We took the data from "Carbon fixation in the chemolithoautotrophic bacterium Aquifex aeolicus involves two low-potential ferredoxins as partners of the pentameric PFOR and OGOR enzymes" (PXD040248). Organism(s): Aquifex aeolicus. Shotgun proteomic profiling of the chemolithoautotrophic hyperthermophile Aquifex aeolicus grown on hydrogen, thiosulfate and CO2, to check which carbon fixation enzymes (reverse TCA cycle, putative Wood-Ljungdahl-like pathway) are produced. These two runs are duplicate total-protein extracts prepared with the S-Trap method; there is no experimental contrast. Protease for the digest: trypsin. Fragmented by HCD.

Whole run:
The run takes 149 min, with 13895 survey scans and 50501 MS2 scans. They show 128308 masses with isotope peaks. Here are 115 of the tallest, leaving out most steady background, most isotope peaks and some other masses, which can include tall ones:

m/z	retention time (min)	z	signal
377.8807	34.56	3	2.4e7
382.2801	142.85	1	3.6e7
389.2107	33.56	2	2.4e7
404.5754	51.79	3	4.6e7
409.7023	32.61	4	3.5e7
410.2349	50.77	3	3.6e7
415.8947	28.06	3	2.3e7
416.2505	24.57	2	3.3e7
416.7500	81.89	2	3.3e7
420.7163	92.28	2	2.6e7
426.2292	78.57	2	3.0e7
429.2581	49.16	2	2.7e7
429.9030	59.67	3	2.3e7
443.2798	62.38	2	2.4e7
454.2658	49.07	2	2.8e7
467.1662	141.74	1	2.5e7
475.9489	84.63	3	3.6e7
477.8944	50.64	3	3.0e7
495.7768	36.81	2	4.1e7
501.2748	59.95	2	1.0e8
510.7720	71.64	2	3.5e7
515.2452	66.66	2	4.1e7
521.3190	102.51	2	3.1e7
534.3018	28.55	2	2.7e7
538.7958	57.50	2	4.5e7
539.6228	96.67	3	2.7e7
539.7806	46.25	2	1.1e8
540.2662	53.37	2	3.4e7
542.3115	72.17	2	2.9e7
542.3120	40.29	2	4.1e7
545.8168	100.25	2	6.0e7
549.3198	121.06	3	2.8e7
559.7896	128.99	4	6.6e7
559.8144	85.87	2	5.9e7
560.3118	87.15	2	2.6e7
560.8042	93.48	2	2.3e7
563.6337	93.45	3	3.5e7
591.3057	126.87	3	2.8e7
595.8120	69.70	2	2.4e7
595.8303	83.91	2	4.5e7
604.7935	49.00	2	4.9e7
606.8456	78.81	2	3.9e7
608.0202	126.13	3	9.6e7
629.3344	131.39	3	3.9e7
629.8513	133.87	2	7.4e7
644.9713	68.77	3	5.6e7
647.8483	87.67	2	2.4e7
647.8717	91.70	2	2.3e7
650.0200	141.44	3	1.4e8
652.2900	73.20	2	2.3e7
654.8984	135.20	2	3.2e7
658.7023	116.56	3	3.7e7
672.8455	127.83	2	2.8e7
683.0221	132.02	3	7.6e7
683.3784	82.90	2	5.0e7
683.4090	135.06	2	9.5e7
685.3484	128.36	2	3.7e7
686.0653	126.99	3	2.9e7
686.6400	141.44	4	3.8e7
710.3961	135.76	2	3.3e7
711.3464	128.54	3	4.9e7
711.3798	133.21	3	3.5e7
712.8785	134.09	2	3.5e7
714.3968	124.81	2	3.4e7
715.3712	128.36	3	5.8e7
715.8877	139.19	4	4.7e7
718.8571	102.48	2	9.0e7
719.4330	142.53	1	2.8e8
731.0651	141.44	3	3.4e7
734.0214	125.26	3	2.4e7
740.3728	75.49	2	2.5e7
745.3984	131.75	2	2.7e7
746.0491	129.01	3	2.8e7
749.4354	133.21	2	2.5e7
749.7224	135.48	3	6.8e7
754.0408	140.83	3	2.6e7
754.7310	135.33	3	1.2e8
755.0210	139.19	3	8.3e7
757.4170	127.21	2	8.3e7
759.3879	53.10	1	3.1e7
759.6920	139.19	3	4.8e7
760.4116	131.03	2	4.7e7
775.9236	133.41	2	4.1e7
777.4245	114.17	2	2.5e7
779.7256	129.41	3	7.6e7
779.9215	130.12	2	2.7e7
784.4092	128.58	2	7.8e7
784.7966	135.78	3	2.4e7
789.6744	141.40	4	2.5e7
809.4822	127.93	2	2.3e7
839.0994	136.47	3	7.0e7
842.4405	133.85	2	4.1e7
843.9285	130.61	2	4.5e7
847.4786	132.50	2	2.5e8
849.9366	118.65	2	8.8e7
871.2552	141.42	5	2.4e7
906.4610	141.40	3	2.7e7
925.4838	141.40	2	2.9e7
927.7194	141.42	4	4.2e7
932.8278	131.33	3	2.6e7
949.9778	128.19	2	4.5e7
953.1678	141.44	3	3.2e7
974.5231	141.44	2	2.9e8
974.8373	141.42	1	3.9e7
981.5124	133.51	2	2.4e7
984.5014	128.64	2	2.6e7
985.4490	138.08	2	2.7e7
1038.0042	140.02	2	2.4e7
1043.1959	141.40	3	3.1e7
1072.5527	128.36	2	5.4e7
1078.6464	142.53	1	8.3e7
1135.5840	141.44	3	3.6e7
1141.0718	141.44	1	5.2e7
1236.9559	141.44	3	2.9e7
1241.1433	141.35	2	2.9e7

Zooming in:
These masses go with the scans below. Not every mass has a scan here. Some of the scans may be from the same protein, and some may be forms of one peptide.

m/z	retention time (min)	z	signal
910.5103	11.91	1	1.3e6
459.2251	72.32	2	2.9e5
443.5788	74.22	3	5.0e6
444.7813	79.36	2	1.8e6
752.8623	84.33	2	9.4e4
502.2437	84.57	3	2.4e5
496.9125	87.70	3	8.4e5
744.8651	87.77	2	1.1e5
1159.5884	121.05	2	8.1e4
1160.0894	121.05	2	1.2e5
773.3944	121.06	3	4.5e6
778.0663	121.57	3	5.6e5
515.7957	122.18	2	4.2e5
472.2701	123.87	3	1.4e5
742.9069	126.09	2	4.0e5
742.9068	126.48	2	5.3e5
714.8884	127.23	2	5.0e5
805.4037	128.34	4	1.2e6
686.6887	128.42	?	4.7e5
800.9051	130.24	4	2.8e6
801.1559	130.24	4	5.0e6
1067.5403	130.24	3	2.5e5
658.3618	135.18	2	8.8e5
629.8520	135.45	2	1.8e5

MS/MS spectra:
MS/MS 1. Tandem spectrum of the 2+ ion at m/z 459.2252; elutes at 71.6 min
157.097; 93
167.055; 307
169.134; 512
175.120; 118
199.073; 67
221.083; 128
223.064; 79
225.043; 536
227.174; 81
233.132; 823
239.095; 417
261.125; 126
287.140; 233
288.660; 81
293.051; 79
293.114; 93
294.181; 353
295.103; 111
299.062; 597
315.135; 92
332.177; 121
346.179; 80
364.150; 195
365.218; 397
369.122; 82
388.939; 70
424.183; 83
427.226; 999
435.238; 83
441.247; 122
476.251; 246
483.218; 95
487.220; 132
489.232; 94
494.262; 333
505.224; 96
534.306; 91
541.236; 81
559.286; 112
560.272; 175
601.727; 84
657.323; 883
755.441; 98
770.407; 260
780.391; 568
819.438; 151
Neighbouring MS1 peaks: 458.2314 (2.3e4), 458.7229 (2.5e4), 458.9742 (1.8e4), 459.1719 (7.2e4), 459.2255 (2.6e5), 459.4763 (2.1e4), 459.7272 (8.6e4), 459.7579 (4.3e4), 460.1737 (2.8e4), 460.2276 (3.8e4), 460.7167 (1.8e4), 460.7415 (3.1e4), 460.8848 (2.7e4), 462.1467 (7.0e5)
Assignments: 294.181: y2 | 365.218: y3 | 494.262: y4 | 657.323: y5 | 770.407: y6 | 261.125: b2 | 424.183: b3 | 476.251: y4-H2O | 489.232: b4-CH4SO | 560.272: b5-CH4SO | 233.132: a2 | 427.226: p-CH4SO^2 | 364.150: int. YEA
Leading candidate: M[Oxidation]LYEAFK
Posterior probability: 99%
From: Succinyl-CoA ligase beta subunit (sucC1, O67330)

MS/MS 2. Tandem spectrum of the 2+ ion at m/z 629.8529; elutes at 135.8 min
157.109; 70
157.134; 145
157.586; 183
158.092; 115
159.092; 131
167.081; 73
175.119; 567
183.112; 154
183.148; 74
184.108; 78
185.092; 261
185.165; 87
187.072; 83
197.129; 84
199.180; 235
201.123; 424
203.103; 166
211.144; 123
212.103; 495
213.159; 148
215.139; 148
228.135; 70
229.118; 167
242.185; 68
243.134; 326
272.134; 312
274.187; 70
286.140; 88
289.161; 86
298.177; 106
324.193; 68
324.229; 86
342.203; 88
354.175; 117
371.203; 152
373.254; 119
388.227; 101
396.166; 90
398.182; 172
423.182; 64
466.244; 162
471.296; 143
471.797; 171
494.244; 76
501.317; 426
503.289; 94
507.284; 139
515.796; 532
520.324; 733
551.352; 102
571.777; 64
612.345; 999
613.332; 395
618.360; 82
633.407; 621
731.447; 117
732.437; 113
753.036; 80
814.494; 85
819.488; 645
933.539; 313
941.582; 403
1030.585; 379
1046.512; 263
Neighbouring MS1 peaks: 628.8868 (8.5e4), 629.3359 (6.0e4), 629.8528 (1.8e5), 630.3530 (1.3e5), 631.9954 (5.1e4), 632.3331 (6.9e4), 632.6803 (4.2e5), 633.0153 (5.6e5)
Assignments: 175.119: y1 | 274.187: y2 | 373.254: y3 | 520.324: y4 | 633.407: y5 | 819.488: y6 | 933.539: y7 | 1030.585: y8 | 515.796: y8^2 | 229.118: b2 | 157.109: y1-H2O | 158.092: y1-NH3 | 507.284: y8-NH3^2 | 201.123: a2 | 298.177: a3 | 398.182: int. PNW | 159.092: imm(W)
Leading candidate: LDPNWIFVVR
Posterior probability: 99%
From: Succinyl-CoA ligase beta subunit (sucC1, O67330)

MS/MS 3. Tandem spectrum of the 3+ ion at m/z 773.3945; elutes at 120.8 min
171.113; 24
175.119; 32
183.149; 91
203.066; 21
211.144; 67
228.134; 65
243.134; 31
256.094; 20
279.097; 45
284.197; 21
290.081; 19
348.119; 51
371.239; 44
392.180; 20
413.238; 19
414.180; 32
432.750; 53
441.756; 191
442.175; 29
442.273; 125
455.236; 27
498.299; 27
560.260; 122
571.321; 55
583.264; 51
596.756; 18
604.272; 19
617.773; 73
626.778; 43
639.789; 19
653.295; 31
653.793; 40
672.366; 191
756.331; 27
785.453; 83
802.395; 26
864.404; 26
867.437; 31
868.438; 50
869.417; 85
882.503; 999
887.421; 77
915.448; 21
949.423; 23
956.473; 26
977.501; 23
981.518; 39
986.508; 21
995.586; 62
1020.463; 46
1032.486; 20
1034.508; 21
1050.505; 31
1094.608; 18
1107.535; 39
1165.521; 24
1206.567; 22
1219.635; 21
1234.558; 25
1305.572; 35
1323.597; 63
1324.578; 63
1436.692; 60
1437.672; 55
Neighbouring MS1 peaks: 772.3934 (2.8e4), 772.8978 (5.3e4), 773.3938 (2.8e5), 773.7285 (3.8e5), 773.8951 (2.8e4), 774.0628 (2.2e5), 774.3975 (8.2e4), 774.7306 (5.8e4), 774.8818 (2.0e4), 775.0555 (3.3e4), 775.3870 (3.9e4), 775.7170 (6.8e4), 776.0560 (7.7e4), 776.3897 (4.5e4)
Assignments: 175.119: y1 | 371.239: y3 | 442.273: y4 | 571.321: y5 | 672.366: y6 | 785.453: y7 | 882.503: y8 | 441.756: y8^2 | 995.586: y9 | 498.299: y9^2 | 290.081: b2 | 887.421: b8 | 1050.505: b9 | 1165.521: b10 | 583.264: b10^2 | 626.778: b11^2 | 1323.597: b12 | 1436.692: b13 | 432.750: y8-H2O^2 | 442.175: b4-H2O | 756.331: b7-H2O | 869.417: b8-H2O | 1032.486: b9-H2O | 1234.558: b11-H2O | 617.773: b11-H2O^2 | 1305.572: b12-H2O | 653.295: b12-H2O^2 | 653.793: b12-NH3^2 | 171.113: int. GI | 183.149: int. LP-CO | 203.066: int. DS | 211.144: int. LP | 243.134: int. EI | 279.097: int. YD | 392.180: int. IYD
Leading candidate: EC[Carbamidomethyl]GIKGEIYDSALPLTEAPVR
Posterior probability: 99%
From: Succinyl-CoA ligase beta subunit (sucC1, O67330)

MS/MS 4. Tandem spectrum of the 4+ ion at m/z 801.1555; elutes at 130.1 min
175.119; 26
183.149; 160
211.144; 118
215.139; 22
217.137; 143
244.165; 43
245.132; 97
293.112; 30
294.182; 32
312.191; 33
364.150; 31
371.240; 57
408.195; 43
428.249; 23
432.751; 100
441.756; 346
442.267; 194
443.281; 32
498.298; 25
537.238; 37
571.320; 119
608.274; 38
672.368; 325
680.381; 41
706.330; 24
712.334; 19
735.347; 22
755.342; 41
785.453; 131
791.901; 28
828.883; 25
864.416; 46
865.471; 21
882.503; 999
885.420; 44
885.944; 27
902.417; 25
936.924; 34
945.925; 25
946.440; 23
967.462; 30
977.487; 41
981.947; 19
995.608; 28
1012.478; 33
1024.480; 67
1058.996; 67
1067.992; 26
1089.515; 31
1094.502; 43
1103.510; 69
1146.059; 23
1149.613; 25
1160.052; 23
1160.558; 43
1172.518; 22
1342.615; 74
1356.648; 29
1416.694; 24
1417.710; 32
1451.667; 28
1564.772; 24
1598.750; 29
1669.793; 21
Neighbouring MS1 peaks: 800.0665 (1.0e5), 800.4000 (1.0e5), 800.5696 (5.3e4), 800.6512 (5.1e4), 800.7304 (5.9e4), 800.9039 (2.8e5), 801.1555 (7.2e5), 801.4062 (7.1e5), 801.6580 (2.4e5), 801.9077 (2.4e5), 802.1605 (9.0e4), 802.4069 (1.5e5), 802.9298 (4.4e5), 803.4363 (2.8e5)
Assignments: 175.119: y1 | 371.240: y3 | 571.320: y5 | 672.368: y6 | 785.453: y7 | 882.503: y8 | 441.756: y8^2 | 498.298: y9^2 | 245.132: b2 | 408.195: b3 | 537.238: b4 | 608.274: b5 | 755.342: b6 | 1012.478: b8 | 1172.518: b9 | 1342.615: b11 | 828.883: b14^2 | 1024.480: b17^2 | 1067.992: b18^2 | 712.334: b18^3 | 1103.510: b19^2 | 1160.052: b20^2 | 865.471: y8-NH3 | 432.751: y8-H2O^2 | 1058.996: b18-H2O^2 | 1094.502: b19-H2O^2 | 217.137: a2 | 183.149: int. LP-CO | 211.144: int. LP | 215.139: int. LT | 293.112: int. YE | 294.182: int. PLT-H2O | 312.191: int. PLT | 364.150: int. YEA | 428.249: int. IKGE | 1160.558: b20^2+i
Leading candidate: MLYEAFKEC[Carbamidomethyl]GIKGEIYDSALPLTEAPVR isolated at M+1
Posterior probability: 99%
From: Succinyl-CoA ligase beta subunit (sucC1, O67330)

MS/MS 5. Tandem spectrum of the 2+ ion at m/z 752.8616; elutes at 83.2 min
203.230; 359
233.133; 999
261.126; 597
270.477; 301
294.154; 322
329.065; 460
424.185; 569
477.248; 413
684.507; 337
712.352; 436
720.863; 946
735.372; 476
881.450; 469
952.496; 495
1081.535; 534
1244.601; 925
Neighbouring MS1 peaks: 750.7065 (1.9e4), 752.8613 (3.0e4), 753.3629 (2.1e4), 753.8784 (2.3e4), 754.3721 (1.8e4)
Compared with scan 1, the neutral mass is about 587.27 Da heavier. Recurring here: scan 1's b2 and b3. Moved by the same mass: scan 1's y2 to 881.450 (y7 here), y3 to 952.496 (y8 here), y4 to 1081.535 (y9 here), y5 to 1244.601 (y10 here).
Assignments: 477.248: y4 | 881.450: y7 | 952.496: y8 | 1081.535: y9 | 1244.601: y10 | 261.126: b2 | 424.185: b3 | 233.133: a2 | 720.863: p-CH4SO^2
Leading candidate: M[Oxidation]LYEAFKEC[Carbamidomethyl]GIK
Posterior probability: 90%
From: Succinyl-CoA ligase beta subunit (sucC1, O67330)

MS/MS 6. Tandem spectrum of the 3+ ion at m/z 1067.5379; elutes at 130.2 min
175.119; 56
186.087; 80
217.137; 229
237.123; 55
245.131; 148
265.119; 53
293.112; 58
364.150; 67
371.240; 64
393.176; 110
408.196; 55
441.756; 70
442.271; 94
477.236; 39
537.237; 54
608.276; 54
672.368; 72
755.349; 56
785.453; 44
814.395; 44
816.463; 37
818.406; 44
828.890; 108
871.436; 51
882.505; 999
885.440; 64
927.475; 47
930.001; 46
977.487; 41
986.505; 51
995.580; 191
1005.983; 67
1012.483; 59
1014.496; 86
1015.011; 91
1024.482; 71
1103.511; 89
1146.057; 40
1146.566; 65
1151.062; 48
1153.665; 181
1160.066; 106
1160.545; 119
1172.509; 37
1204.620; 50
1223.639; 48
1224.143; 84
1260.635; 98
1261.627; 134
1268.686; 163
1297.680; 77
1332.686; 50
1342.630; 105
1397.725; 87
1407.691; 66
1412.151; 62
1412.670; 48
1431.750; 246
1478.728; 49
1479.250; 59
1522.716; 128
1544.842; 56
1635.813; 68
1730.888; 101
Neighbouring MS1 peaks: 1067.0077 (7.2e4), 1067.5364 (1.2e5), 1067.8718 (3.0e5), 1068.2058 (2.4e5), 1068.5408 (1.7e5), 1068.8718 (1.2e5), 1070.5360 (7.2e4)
Against scan 3, this peptide measures about 882.43 Da heavier. The peaks in common include scan 3's y1, y3, y4, y6, y7, y8, y8^2 and y9. Shifted by that mass, divided by the ion's charge: scan 3's b2 to 1172.509 (b9 here), b10^2 to 1024.482 (b17^2 here).
Assignments: 175.119: y1 | 371.240: y3 | 442.271: y4 | 672.368: y6 | 785.453: y7 | 882.505: y8 | 441.756: y8^2 | 995.580: y9 | 1153.665: y11 | 1268.686: y12 | 1431.750: y13 | 1544.842: y14 | 1730.888: y16 | 930.001: y17^2 | 1223.639: y22^2 | 1332.686: y24^2 | 1478.728: y26^2 | 245.131: b2 | 408.196: b3 | 537.237: b4 | 608.276: b5 | 755.349: b6 | 1012.483: b8 | 1172.509: b9 | 1342.630: b11 | 828.890: b14^2 | 885.440: b15^2 | 1024.482: b17^2 | 1103.511: b19^2 | 1160.066: b20^2 | 1151.062: b20-H2O^2 | 217.137: a2 | 265.119: int. YE-CO | 293.112: int. YE | 364.150: int. YEA | 477.236: int. LYEA | 1224.143: y22^2+i
Leading candidate: MLYEAFKEC[Carbamidomethyl]GIKGEIYDSALPLTEAPVR
Posterior probability: 99%
From: Succinyl-CoA ligase beta subunit (sucC1, O67330)

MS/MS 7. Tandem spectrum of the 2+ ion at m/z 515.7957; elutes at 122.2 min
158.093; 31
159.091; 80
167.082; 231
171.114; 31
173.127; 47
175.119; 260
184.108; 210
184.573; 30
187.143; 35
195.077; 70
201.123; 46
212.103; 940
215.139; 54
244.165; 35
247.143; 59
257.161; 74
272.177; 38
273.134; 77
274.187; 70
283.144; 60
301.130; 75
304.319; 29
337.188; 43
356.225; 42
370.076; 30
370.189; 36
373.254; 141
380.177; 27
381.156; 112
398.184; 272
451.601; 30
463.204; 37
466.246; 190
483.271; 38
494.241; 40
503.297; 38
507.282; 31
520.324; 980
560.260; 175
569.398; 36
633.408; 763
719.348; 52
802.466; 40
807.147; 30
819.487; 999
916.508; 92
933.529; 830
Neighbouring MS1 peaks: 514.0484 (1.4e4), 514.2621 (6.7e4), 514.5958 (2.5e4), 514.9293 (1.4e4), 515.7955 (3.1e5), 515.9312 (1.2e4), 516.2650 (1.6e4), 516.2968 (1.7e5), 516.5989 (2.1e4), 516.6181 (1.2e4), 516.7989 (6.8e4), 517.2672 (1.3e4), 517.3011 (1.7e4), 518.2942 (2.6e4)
Against scan 2, this peptide measures about 228.11 Da lighter. Shared peaks include that scan's y1, y2, y3, y4, y5, y6 and y7.
Assignments: 175.119: y1 | 274.187: y2 | 373.254: y3 | 520.324: y4 | 633.408: y5 | 819.487: y6 | 933.529: y7 | 212.103: b2 | 398.184: b3 | 158.093: y1-NH3 | 257.161: y2-NH3 | 356.225: y3-NH3 | 503.297: y4-NH3 | 802.466: y6-NH3 | 916.508: y7-NH3 | 195.077: b2-NH3 | 381.156: b3-NH3 | 494.241: b4-NH3 | 184.108: a2 | 370.189: a3 | 507.282: p-NH3^2 | 247.143: int. FV | 273.134: int. NW-CO | 301.130: int. NW | 159.091: imm(W)
Leading candidate: PNWIFVVR
Posterior probability: 99%
From: Succinyl-CoA ligase beta subunit (sucC1, O67330)

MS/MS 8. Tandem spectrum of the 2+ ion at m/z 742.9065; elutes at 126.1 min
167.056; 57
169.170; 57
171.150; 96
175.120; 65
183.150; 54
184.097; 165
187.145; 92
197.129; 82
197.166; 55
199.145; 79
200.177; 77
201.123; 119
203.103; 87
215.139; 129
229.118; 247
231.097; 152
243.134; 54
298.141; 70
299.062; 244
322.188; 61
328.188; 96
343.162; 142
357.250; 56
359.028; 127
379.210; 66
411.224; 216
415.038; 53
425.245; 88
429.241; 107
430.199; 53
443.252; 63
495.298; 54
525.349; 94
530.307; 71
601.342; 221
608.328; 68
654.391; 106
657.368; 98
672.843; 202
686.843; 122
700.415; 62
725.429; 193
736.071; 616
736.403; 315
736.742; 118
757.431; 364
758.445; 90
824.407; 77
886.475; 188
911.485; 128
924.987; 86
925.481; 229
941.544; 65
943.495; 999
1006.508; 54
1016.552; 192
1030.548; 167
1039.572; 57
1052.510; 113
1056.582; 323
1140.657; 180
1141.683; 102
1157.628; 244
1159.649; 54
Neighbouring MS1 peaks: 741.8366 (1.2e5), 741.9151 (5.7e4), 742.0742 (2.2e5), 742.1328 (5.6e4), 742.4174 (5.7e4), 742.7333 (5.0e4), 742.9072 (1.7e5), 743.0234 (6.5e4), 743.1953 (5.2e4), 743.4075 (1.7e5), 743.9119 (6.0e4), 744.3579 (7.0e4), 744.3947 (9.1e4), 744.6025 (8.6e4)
Assignments: none
Leading candidate: no reliable match

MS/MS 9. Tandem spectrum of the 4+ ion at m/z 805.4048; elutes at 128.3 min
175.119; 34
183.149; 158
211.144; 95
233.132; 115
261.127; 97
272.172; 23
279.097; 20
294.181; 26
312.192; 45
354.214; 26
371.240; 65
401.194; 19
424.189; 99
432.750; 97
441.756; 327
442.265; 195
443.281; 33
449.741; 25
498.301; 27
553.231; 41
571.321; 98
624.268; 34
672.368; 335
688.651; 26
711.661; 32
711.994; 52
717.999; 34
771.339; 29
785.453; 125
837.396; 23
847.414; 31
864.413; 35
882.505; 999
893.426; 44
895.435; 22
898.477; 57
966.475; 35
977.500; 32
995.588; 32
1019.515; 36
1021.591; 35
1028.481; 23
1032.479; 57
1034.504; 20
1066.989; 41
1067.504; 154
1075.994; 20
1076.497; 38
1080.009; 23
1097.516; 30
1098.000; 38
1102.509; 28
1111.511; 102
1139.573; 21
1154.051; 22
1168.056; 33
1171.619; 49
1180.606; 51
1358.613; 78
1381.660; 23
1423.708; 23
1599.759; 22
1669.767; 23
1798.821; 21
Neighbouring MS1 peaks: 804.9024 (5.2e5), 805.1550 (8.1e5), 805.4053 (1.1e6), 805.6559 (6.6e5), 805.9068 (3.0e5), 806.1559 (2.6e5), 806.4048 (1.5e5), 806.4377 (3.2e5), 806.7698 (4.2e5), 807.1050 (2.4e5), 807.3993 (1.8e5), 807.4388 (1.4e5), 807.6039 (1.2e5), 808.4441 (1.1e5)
Assignments: 175.119: y1 | 371.240: y3 | 571.321: y5 | 672.368: y6 | 785.453: y7 | 882.505: y8 | 441.756: y8^2 | 995.588: y9 | 498.301: y9^2 | 261.127: b2 | 424.189: b3 | 553.231: b4 | 624.268: b5 | 771.339: b6 | 1028.481: b8 | 1358.613: b11 | 893.426: b15^2 | 1032.479: b17^2 | 688.651: b17^3 | 1075.994: b18^2 | 1111.511: b19^2 | 1168.056: b20^2 | 354.214: y3-NH3 | 432.750: y8-H2O^2 | 1066.989: b18-H2O^2 | 1102.509: b19-H2O^2 | 233.132: a2 | 183.149: int. LP-CO | 211.144: int. LP | 279.097: int. YD | 294.181: int. PLT-H2O | 312.192: int. PLT | 1076.497: b18^2+i
Leading candidate: M[Oxidation]LYEAFKEC[Carbamidomethyl]GIKGEIYDSALPLTEAPVR isolated at M+2
Posterior probability: 99%
From: Succinyl-CoA ligase beta subunit (sucC1, O67330)

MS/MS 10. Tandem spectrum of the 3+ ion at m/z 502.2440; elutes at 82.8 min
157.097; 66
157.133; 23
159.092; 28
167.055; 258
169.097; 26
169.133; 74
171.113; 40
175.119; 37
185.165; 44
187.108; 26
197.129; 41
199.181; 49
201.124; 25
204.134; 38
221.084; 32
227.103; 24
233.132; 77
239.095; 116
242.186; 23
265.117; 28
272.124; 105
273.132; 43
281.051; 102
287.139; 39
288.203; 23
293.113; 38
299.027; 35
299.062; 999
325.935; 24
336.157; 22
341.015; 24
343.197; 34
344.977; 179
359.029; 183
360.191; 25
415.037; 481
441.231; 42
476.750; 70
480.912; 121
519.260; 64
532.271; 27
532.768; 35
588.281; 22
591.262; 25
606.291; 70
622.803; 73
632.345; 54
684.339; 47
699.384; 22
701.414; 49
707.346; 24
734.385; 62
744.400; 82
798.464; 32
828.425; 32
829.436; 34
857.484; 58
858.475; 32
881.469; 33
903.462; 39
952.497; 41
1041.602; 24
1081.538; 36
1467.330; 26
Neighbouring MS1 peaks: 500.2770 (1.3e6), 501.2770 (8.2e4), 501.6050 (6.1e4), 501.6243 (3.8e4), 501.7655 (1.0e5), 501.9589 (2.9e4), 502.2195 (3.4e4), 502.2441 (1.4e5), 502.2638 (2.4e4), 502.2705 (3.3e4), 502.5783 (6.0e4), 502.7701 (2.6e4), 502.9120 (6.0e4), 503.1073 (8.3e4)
Same neutral mass as scan 5, in a different charge state and at about the same time. Shared peaks include that scan's y7, y8 and y9.
Assignments: 606.291: y5 | 734.385: y6 | 881.469: y7 | 441.231: y7^2 | 952.497: y8 | 476.750: y8^2 | 1081.538: y9 | 622.803: y10^2 | 242.186: y2-H2O | 588.281: y5-H2O | 532.271: y9-H2O^2 | 197.129: b2-CH4SO | 360.191: b3-CH4SO | 233.132: a2 | 480.912: p-CH4SO^3 | 532.768: y9-H2O^2+i
Leading candidate: M[Oxidation]LYEAFKEC[Carbamidomethyl]GIK
Posterior probability: 90%
From: Succinyl-CoA ligase beta subunit (sucC1, O67330)

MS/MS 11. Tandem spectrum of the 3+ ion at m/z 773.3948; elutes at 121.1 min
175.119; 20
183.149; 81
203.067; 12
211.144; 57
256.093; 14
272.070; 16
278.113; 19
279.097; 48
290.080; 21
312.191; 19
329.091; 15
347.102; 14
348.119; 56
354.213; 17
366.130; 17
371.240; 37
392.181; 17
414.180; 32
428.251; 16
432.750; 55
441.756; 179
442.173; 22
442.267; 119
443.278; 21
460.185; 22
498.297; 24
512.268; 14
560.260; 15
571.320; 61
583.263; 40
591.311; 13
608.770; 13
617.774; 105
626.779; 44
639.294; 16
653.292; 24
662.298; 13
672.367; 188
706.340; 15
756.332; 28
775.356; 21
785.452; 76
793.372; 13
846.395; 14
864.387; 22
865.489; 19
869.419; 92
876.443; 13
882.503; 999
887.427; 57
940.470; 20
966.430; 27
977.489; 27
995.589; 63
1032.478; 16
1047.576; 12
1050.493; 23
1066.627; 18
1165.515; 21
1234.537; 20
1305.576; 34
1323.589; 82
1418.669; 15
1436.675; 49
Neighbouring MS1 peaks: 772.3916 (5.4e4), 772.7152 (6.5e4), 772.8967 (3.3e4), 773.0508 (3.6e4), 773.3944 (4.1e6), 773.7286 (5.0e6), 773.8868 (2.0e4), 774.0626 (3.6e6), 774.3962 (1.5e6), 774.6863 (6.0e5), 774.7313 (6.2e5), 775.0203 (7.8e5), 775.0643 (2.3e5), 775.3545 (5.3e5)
The same precursor as scan 3 and at about the same time. Shared peaks include scan 3's y3, y5, y6, y7, y8, y8^2, y9 and y9^2.
Assignments: 175.119: y1 | 371.240: y3 | 571.320: y5 | 672.367: y6 | 785.452: y7 | 882.503: y8 | 441.756: y8^2 | 995.589: y9 | 498.297: y9^2 | 1066.627: y10 | 290.080: b2 | 347.102: b3 | 460.185: b4 | 887.427: b8 | 1050.493: b9 | 1165.515: b10 | 583.263: b10^2 | 626.779: b11^2 | 1323.589: b12 | 662.298: b12^2 | 1436.675: b13 | 354.213: y3-NH3 | 432.750: y8-H2O^2 | 272.070: b2-H2O | 329.091: b3-H2O | 442.173: b4-H2O | 756.332: b7-H2O | 869.419: b8-H2O | 1032.478: b9-H2O | 1234.537: b11-H2O | 617.774: b11-H2O^2 | 1305.576: b12-H2O | 653.292: b12-H2O^2 | 1418.669: b13-H2O | 183.149: int. LP-CO | 203.067: int. DS | 211.144: int. LP | 279.097: int. YD | 312.191: int. PLT | 348.119: int. YDS-H2O | 366.130: int. YDS | 392.181: int. IYD | 428.251: int. IKGE | 512.268: int. PLTEA
Leading candidate: EC[Carbamidomethyl]GIKGEIYDSALPLTEAPVR
Posterior probability: 99%
From: Succinyl-CoA ligase beta subunit (sucC1, O67330)

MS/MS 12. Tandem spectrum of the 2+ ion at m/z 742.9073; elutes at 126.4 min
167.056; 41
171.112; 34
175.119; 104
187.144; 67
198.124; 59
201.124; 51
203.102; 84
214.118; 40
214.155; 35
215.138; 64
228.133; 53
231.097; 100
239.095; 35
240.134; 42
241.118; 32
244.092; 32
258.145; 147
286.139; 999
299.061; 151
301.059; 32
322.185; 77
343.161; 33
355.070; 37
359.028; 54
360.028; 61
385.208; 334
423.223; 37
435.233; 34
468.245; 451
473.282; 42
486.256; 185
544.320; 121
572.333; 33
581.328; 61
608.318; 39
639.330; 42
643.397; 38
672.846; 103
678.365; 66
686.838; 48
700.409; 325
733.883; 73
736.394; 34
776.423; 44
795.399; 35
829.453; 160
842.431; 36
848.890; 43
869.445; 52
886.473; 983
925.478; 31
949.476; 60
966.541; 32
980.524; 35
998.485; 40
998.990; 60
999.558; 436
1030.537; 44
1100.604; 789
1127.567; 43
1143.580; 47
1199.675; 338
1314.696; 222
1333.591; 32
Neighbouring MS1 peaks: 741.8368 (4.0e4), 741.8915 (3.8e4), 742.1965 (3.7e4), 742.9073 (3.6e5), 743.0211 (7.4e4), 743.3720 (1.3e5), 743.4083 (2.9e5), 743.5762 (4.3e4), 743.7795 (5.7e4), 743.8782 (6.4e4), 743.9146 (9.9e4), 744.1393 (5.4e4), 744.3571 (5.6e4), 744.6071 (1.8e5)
Assignments: 175.119: y1 | 473.282: y4 | 544.320: y5 | 700.409: y7 | 829.453: y8 | 886.473: y9 | 999.558: y10 | 1100.604: y11 | 1199.675: y12 | 1314.696: y13 | 171.112: b1 | 286.139: b2 | 385.208: b3 | 486.256: b4 | 842.431: b8 | 869.445: y9-NH3 | 468.245: b4-H2O | 581.328: b5-H2O | 258.145: a2 | 187.144: int. TL-CO | 201.124: int. VT | 215.138: int. TL | 228.133: int. GVA | 244.092: int. GEG | 343.161: int. GEGV
Leading candidate: [Carbamidomethyl]-IDVTLGEGVANALR
Posterior probability: 75%
Competing matches: [Carbamidomethyl]-IDVTLGEGVANAIR (15%)
The sequence fits with Ile and with Leu.
From: Succinyl-CoA ligase beta subunit (sucC1, O67330)

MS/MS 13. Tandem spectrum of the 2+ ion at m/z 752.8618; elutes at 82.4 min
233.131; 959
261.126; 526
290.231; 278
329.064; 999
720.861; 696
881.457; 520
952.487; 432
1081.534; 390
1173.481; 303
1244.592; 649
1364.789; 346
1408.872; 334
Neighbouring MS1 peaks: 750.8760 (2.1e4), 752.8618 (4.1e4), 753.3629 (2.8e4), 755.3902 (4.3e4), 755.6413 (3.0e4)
The same precursor as scan 5. Recurring here: that scan's b2, y7, y8, y9 and y10.
Assignments: 881.457: y7 | 952.487: y8 | 1081.534: y9 | 1244.592: y10 | 261.126: b2 | 233.131: a2 | 720.861: p-CH4SO^2
Leading candidate: M[Oxidation]LYEAFKEC[Carbamidomethyl]GIK
Posterior probability: 90%
From: Succinyl-CoA ligase beta subunit (sucC1, O67330)

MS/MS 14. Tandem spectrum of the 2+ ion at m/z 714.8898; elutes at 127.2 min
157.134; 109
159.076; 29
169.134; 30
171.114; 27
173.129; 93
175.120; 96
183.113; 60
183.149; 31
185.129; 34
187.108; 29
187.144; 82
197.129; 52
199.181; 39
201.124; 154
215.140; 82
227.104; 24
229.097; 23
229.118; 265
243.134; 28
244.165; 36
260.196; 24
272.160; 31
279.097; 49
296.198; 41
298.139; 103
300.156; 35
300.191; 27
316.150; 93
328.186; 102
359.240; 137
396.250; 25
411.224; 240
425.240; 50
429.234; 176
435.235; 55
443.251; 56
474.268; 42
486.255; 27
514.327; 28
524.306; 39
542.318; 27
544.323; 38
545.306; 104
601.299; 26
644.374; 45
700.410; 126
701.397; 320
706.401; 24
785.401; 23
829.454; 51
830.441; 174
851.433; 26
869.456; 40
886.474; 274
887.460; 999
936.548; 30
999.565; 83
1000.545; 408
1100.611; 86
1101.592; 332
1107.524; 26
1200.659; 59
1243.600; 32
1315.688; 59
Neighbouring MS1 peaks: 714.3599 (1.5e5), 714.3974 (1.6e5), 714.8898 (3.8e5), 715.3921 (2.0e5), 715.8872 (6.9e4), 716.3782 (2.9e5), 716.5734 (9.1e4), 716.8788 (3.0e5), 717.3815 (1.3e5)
Assignments: 175.120: y1 | 359.240: y3 | 474.268: y4 | 545.306: y5 | 644.374: y6 | 701.397: y7 | 830.441: y8 | 887.460: y9 | 1000.545: y10 | 1101.592: y11 | 1200.659: y12 | 1315.688: y13 | 229.118: b2 | 328.186: b3 | 429.234: b4 | 542.318: b5 | 785.401: b8 | 869.456: y9-H2O | 411.224: b4-H2O | 524.306: b5-H2O | 201.124: a2 | 300.191: a3 | 514.327: a5 | 157.134: int. AL-CO | 171.114: int. LG | 185.129: int. AL | 187.144: int. TL-CO | 197.129: int. TL-H2O | 215.140: int. TL | 272.160: int. TLG | 298.139: int. DVT-H2O | 300.156: int. LGE | 316.150: int. DVT
Leading candidate: IDVTLGEGVAN[Deamidated]ALR
Posterior probability: 80%
Competing matches: IDVTLGEGVAN[Deamidated]AIR (15%)
The sequence fits with Ile and with Leu.
From: Succinyl-CoA ligase beta subunit (sucC1, O67330)

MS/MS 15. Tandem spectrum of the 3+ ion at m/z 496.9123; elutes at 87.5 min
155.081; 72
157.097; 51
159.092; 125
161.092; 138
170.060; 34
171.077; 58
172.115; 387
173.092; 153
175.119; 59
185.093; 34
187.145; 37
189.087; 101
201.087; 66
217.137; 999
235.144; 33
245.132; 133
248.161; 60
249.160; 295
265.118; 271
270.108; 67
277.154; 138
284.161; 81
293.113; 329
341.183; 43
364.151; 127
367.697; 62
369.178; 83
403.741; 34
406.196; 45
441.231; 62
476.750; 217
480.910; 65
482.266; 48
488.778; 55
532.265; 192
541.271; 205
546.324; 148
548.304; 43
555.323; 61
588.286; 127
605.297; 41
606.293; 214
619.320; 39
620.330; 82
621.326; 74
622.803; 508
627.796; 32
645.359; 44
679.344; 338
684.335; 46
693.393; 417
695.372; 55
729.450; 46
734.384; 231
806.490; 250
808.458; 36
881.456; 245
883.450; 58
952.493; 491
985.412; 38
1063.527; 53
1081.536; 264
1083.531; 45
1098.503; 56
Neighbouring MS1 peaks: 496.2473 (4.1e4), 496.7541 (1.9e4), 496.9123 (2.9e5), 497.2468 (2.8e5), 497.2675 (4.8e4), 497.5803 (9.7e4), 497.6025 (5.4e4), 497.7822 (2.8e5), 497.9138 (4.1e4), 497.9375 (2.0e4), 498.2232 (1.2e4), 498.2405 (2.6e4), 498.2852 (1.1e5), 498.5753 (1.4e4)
Relative to scan 5, the neutral mass is about 15.99 Da lighter. Recurring here: that scan's y7, y8 and y9. Moved by the same mass: scan 5's b2 to 245.132.
Assignments: 606.293: y5 | 734.384: y6 | 367.697: y6^2 | 881.456: y7 | 441.231: y7^2 | 952.493: y8 | 476.750: y8^2 | 1081.536: y9 | 541.271: y9^2 | 622.803: y10^2 | 679.344: y11^2 | 245.132: b2 | 588.286: y5-H2O | 1063.527: y9-H2O | 532.265: y9-H2O^2 | 217.137: a2 | 173.092: int. EA-CO | 201.087: int. EA | 249.160: int. LY-CO | 265.118: int. YE-CO | 277.154: int. LY | 293.113: int. YE | 364.151: int. YEA | 406.196: int. LYE
Leading candidate: MLYEAFKEC[Carbamidomethyl]GIK
Posterior probability: 99%
From: Succinyl-CoA ligase beta subunit (sucC1, O67330)

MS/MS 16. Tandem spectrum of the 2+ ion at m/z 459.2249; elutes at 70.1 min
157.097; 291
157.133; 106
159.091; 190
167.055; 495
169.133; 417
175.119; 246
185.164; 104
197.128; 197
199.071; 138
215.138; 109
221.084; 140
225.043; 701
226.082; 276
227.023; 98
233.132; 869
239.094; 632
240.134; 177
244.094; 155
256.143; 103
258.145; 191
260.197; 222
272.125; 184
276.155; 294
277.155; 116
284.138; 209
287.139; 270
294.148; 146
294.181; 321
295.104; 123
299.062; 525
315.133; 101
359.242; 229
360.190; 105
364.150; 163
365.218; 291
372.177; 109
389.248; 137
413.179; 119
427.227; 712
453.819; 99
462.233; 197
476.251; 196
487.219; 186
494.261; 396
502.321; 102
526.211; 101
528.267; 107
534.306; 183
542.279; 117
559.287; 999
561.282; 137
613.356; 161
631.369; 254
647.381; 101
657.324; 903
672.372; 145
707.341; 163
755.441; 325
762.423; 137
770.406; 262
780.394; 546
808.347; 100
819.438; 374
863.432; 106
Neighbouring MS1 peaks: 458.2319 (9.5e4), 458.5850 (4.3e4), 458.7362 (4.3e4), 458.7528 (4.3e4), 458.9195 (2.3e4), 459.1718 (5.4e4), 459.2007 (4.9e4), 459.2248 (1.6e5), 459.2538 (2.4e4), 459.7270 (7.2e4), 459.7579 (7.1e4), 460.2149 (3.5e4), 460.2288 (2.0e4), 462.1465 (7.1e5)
Same precursor as scan 1, but 2 min earlier. Shared peaks include that scan's y2, y3, y4, y5 and y6.
Assignments: 294.181: y2 | 365.218: y3 | 494.261: y4 | 657.324: y5 | 770.406: y6 | 277.155: y2-NH3 | 476.251: y4-H2O | 197.128: b2-CH4SO | 360.190: b3-CH4SO | 707.341: b6-CH4SO | 233.132: a2 | 427.227: p-CH4SO^2 | 364.150: int. YEA
Leading candidate: M[Oxidation]LYEAFK
Posterior probability: 99%
From: Succinyl-CoA ligase beta subunit (sucC1, O67330)

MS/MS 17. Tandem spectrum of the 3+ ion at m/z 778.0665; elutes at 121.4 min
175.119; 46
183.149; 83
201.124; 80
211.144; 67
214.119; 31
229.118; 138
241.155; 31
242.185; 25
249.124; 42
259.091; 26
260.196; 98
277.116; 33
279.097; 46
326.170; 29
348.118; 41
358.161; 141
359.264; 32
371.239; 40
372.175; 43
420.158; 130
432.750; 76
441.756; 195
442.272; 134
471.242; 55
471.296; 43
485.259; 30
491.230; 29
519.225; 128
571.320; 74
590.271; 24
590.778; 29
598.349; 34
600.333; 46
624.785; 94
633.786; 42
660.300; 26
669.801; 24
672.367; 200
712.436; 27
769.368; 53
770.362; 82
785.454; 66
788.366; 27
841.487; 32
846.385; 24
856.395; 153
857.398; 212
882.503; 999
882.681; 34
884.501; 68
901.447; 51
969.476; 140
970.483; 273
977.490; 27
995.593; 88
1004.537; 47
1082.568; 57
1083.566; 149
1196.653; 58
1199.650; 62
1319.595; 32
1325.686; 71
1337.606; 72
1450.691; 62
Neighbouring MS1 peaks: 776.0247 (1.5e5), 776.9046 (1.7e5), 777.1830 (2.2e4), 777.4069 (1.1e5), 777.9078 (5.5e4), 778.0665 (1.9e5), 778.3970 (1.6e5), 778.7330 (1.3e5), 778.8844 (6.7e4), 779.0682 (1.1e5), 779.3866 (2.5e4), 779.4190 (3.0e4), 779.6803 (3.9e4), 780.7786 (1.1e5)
Assignments: 175.119: y1 | 371.239: y3 | 442.272: y4 | 571.320: y5 | 672.367: y6 | 785.454: y7 | 882.503: y8 | 441.756: y8^2 | 995.593: y9 | 788.366: b7 | 901.447: b8 | 590.271: b10^2 | 633.786: b11^2 | 1337.606: b12 | 1450.691: b13 | 432.750: y8-H2O^2 | 624.785: b11-H2O^2 | 1319.595: b12-H2O | 660.300: b12-H2O^2 | 183.149: int. LP-CO | 211.144: int. LP | 242.185: int. IK | 279.097: int. YD | 590.778: b10^2+i
Leading candidate: E[Methyl]C[Carbamidomethyl]GIKGEIYDSALPLTEAPVR
Posterior probability: 45%
Competing matches: EC[Carbamidomethyl]GIKGE[Methyl]IYDSALPLTEAPVR (30%); EC[Carbamidomethyl]GIK[Methyl]GEIYDSALPLTEAPVR (10%)
The peaks do not settle the modification site.
From: Succinyl-CoA ligase beta subunit (sucC1, O67330)

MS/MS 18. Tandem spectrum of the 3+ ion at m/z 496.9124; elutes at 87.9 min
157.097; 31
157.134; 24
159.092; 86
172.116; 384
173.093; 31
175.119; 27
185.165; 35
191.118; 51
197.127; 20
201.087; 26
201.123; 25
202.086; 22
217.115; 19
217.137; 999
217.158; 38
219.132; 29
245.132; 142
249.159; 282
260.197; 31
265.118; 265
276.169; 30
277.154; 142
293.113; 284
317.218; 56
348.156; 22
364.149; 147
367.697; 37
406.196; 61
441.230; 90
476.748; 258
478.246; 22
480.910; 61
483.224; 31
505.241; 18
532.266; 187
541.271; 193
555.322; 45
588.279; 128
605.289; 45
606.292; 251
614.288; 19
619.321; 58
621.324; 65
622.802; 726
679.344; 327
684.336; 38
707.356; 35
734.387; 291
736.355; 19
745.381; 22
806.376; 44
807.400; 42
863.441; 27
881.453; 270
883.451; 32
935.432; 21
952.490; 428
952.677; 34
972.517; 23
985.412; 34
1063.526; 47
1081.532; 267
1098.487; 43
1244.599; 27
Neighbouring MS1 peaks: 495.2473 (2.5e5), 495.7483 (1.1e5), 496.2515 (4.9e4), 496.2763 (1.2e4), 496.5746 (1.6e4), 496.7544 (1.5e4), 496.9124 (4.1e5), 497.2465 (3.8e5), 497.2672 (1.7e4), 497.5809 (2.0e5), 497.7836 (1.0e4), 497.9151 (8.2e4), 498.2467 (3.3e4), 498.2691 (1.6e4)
Same precursor as scan 15 and at about the same time. Recurring here: scan 15's y7, y7^2, y8, y8^2, y9, y9^2, y10^2 and y11^2.
Assignments: 260.197: y2 | 317.218: y3 | 606.292: y5 | 734.387: y6 | 367.697: y6^2 | 881.453: y7 | 441.230: y7^2 | 952.490: y8 | 476.748: y8^2 | 1081.532: y9 | 541.271: y9^2 | 1244.599: y10 | 622.802: y10^2 | 679.344: y11^2 | 245.132: b2 | 588.279: y5-H2O | 863.441: y7-H2O | 1063.526: y9-H2O | 532.266: y9-H2O^2 | 614.288: y10-NH3^2 | 217.137: a2 | 173.093: int. EA-CO | 201.087: int. EA | 249.159: int. LY-CO | 265.118: int. YE-CO | 276.169: int. FK | 277.154: int. LY | 293.113: int. YE | 348.156: int. EAF | 364.149: int. YEA | 406.196: int. LYE
Leading candidate: MLYEAFKEC[Carbamidomethyl]GIK
Posterior probability: 99%
From: Succinyl-CoA ligase beta subunit (sucC1, O67330)

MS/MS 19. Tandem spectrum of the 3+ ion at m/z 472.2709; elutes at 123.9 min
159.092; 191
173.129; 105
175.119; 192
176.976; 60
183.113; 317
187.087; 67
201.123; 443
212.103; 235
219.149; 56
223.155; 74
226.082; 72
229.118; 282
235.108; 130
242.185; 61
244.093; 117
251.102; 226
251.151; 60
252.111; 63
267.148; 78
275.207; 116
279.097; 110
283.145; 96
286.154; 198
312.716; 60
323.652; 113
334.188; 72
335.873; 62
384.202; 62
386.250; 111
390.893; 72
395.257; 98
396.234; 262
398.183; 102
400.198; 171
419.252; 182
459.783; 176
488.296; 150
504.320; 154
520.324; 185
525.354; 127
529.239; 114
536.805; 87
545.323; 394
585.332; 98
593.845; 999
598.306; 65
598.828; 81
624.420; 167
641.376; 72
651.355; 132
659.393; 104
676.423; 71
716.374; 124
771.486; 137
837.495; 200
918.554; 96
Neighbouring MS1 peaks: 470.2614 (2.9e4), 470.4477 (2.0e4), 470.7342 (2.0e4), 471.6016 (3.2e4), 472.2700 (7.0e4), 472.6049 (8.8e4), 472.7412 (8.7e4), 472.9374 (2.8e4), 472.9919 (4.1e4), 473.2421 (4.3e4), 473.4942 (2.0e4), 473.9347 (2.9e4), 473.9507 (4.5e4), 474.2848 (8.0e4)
Compared with scan 2, this peptide measures about 156.10 Da heavier. Recurring here: scan 2's b2 and y1. Moved by the same mass, divided by the ion's charge: that scan's y4 to 676.423 (y5 here), y8^2 to 593.845 (y9^2 here).
Assignments: 175.119: y1 | 676.423: y5 | 395.257: y6^2 | 488.296: y7^2 | 545.323: y8^2 | 593.845: y9^2 | 396.234: y9^3 | 651.355: y10^2 | 229.118: b2 | 659.393: y5-NH3 | 536.805: y8-NH3^2 | 585.332: y9-NH3^2 | 201.123: a2 | 398.183: int. PNW | 159.092: imm(W)
Leading candidate: LDPNWIFVVRR
Posterior probability: 99%
From: Succinyl-CoA ligase beta subunit (sucC1, O67330)

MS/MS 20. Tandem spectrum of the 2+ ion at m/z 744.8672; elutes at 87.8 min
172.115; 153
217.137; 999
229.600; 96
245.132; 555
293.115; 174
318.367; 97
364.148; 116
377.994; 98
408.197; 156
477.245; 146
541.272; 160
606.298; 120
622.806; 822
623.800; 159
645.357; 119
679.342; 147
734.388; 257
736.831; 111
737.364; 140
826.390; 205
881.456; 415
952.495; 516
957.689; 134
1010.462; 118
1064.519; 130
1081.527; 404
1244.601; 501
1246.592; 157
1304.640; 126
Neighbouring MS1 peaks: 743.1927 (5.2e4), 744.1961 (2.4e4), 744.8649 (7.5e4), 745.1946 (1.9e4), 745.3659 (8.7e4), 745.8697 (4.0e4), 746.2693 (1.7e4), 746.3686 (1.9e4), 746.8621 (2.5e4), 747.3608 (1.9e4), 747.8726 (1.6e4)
Same neutral mass as scan 18, in a different charge state and at about the same time. Recurring here: scan 18's y6, y7, y8, y9, y9^2, y10, y10^2 and y11^2.
Assignments: 477.245: y4 | 606.298: y5 | 734.388: y6 | 881.456: y7 | 952.495: y8 | 1081.527: y9 | 541.272: y9^2 | 1244.601: y10 | 622.806: y10^2 | 679.342: y11^2 | 245.132: b2 | 408.197: b3 | 1064.519: y9-NH3 | 217.137: a2 | 293.115: int. YE | 364.148: int. YEA
Leading candidate: MLYEAFKEC[Carbamidomethyl]GIK
Posterior probability: 99%
From: Succinyl-CoA ligase beta subunit (sucC1, O67330)

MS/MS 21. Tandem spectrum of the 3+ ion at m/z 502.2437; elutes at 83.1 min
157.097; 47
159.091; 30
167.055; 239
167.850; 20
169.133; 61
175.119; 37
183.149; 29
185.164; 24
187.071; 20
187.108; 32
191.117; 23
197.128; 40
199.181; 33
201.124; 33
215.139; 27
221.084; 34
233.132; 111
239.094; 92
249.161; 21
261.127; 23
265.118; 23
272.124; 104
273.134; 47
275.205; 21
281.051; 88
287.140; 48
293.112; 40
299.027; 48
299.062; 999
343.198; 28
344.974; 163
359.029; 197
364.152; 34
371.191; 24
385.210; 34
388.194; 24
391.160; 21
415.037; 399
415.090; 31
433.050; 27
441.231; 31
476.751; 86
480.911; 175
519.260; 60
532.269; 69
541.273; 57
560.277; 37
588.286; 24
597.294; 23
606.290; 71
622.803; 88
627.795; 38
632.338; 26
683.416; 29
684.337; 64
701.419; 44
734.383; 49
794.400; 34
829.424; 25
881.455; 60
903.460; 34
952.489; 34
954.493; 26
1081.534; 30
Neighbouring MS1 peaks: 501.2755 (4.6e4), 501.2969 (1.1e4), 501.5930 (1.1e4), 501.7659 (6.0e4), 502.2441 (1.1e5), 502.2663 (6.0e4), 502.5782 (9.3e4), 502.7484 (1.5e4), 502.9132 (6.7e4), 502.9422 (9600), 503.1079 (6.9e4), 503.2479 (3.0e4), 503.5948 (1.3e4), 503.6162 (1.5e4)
Same neutral mass as scan 13, at another charge. Shared peaks include that scan's b2, y7, y8 and y9.
Assignments: 606.290: y5 | 734.383: y6 | 881.455: y7 | 441.231: y7^2 | 952.489: y8 | 476.751: y8^2 | 1081.534: y9 | 541.273: y9^2 | 622.803: y10^2 | 261.127: b2 | 588.286: y5-H2O | 532.269: y9-H2O^2 | 197.128: b2-CH4SO | 233.132: a2 | 480.911: p-CH4SO^3
Leading candidate: M[Oxidation]LYEAFKEC[Carbamidomethyl]GIK
Posterior probability: 99%
From: Succinyl-CoA ligase beta subunit (sucC1, O67330)

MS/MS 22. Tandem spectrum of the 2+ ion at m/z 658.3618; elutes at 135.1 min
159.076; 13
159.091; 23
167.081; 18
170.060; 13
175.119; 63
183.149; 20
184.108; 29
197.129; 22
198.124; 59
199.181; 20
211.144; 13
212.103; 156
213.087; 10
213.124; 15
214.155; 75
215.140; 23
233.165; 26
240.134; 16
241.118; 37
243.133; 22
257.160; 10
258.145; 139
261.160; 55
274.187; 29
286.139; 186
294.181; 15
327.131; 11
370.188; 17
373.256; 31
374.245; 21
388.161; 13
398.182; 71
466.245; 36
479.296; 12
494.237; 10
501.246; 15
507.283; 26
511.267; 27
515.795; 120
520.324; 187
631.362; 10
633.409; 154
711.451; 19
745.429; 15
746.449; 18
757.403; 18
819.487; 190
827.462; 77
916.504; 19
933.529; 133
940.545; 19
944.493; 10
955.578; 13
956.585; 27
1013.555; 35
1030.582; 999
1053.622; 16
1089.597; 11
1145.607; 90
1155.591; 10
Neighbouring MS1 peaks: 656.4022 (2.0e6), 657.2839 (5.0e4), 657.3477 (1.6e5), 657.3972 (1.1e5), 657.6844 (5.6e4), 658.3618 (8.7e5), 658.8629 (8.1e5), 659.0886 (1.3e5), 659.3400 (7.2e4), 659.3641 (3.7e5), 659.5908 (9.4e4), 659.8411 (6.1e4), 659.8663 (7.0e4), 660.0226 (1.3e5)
Against scan 2, the neutral mass is about 57.02 Da heavier. Recurring here: that scan's y2, y3, y4, y5, y6, y7, y8 and y8^2. Shifted by that mass: scan 2's b2 to 286.139.
Assignments: 175.119: y1 | 274.187: y2 | 373.256: y3 | 520.324: y4 | 633.409: y5 | 819.487: y6 | 933.529: y7 | 1030.582: y8 | 515.795: y8^2 | 1145.607: y9 | 286.139: b2 | 257.160: y2-NH3 | 916.504: y7-NH3 | 1013.555: y8-NH3 | 507.283: y8-NH3^2 | 258.145: a2 | 184.108: int. PN-CO | 212.103: int. PN | 213.087: int. DP | 233.165: int. IF-CO | 261.160: int. IF | 327.131: int. DPN | 398.182: int. PNW | 511.267: int. PNWI | 757.403: int. PNWIFV | 159.091: imm(W)
Leading candidate: [Carbamidomethyl]-LDPNWIFVVR
Posterior probability: 85%
Competing matches: something unlisted (15%)
From: Succinyl-CoA ligase beta subunit (sucC1, O67330)

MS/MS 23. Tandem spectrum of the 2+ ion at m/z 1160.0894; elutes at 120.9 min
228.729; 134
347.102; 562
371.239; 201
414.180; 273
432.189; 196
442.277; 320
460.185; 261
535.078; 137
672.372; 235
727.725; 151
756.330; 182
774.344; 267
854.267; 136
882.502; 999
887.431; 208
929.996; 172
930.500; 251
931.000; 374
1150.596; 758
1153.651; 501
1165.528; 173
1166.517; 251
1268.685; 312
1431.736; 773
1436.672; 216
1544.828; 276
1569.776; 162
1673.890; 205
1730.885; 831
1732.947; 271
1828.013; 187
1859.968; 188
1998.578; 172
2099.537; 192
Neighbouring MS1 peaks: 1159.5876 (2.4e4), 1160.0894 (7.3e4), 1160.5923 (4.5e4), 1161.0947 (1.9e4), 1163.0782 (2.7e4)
Assignments: 371.239: y3 | 442.277: y4 | 672.372: y6 | 882.502: y8 | 1153.651: y11 | 1268.685: y12 | 1431.736: y13 | 1544.828: y14 | 1673.890: y15 | 1730.885: y16 | 929.996: y17^2 | 347.102: b3 | 460.185: b4 | 774.344: b7 | 887.431: b8 | 1165.528: b10 | 1436.672: b13 | 756.330: b7-H2O | 432.189: a4 | 1150.596: p-H2O^2 | 930.500: y17^2+i | 931.000: y17^2+2i
Leading candidate: EC[Carbamidomethyl]GIKGEIYDSALPLTEAPVR isolated at M+1
Posterior probability: 99%
From: Succinyl-CoA ligase beta subunit (sucC1, O67330)

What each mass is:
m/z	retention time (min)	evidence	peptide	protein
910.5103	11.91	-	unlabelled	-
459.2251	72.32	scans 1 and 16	M[Oxidation]LYEAFK	sucC1
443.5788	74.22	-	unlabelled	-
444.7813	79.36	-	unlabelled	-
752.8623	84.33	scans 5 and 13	M[Oxidation]LYEAFKEC[Carbamidomethyl]GIK	sucC1
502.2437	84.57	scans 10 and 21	M[Oxidation]LYEAFKEC[Carbamidomethyl]GIK	sucC1
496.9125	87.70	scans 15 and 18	MLYEAFKEC[Carbamidomethyl]GIK	sucC1
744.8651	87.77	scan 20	MLYEAFKEC[Carbamidomethyl]GIK	sucC1
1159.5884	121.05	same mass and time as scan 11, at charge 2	EC[Carbamidomethyl]GIKGEIYDSALPLTEAPVR	sucC1
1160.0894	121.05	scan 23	EC[Carbamidomethyl]GIKGEIYDSALPLTEAPVR isolated at M+1	sucC1
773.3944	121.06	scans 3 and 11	EC[Carbamidomethyl]GIKGEIYDSALPLTEAPVR	sucC1
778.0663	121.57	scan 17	E[Methyl]C[Carbamidomethyl]GIKGEIYDSALPLTEAPVR (site uncertain)	sucC1
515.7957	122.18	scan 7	PNWIFVVR	sucC1
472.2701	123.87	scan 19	LDPNWIFVVRR	sucC1
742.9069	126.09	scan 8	unlabelled	-
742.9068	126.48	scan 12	[Carbamidomethyl]-IDVTLGEGVANALR (I or L uncertain)	sucC1
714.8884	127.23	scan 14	IDVTLGEGVAN[Deamidated]ALR (I or L uncertain)	sucC1
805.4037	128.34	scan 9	M[Oxidation]LYEAFKEC[Carbamidomethyl]GIKGEIYDSALPLTEAPVR isolated at M+2	sucC1
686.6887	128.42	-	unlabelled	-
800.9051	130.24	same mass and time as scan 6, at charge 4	MLYEAFKEC[Carbamidomethyl]GIKGEIYDSALPLTEAPVR	sucC1
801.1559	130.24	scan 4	MLYEAFKEC[Carbamidomethyl]GIKGEIYDSALPLTEAPVR isolated at M+1	sucC1
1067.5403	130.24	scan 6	MLYEAFKEC[Carbamidomethyl]GIKGEIYDSALPLTEAPVR	sucC1
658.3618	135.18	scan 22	[Carbamidomethyl]-LDPNWIFVVR	sucC1
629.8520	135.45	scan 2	LDPNWIFVVR	sucC1

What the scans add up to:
- Scans 1, 2, 3, 4, 5, 6, 7, 9, 10, 11, 12, 13, 14, 15, 16, 17, 18, 19, 20, 21, 22 and 23: 8 peptides of Succinyl-CoA ligase beta subunit (sucC1, O67330). These scans cover residues 332-345, 353-363 and 374-401 of its 436 residues.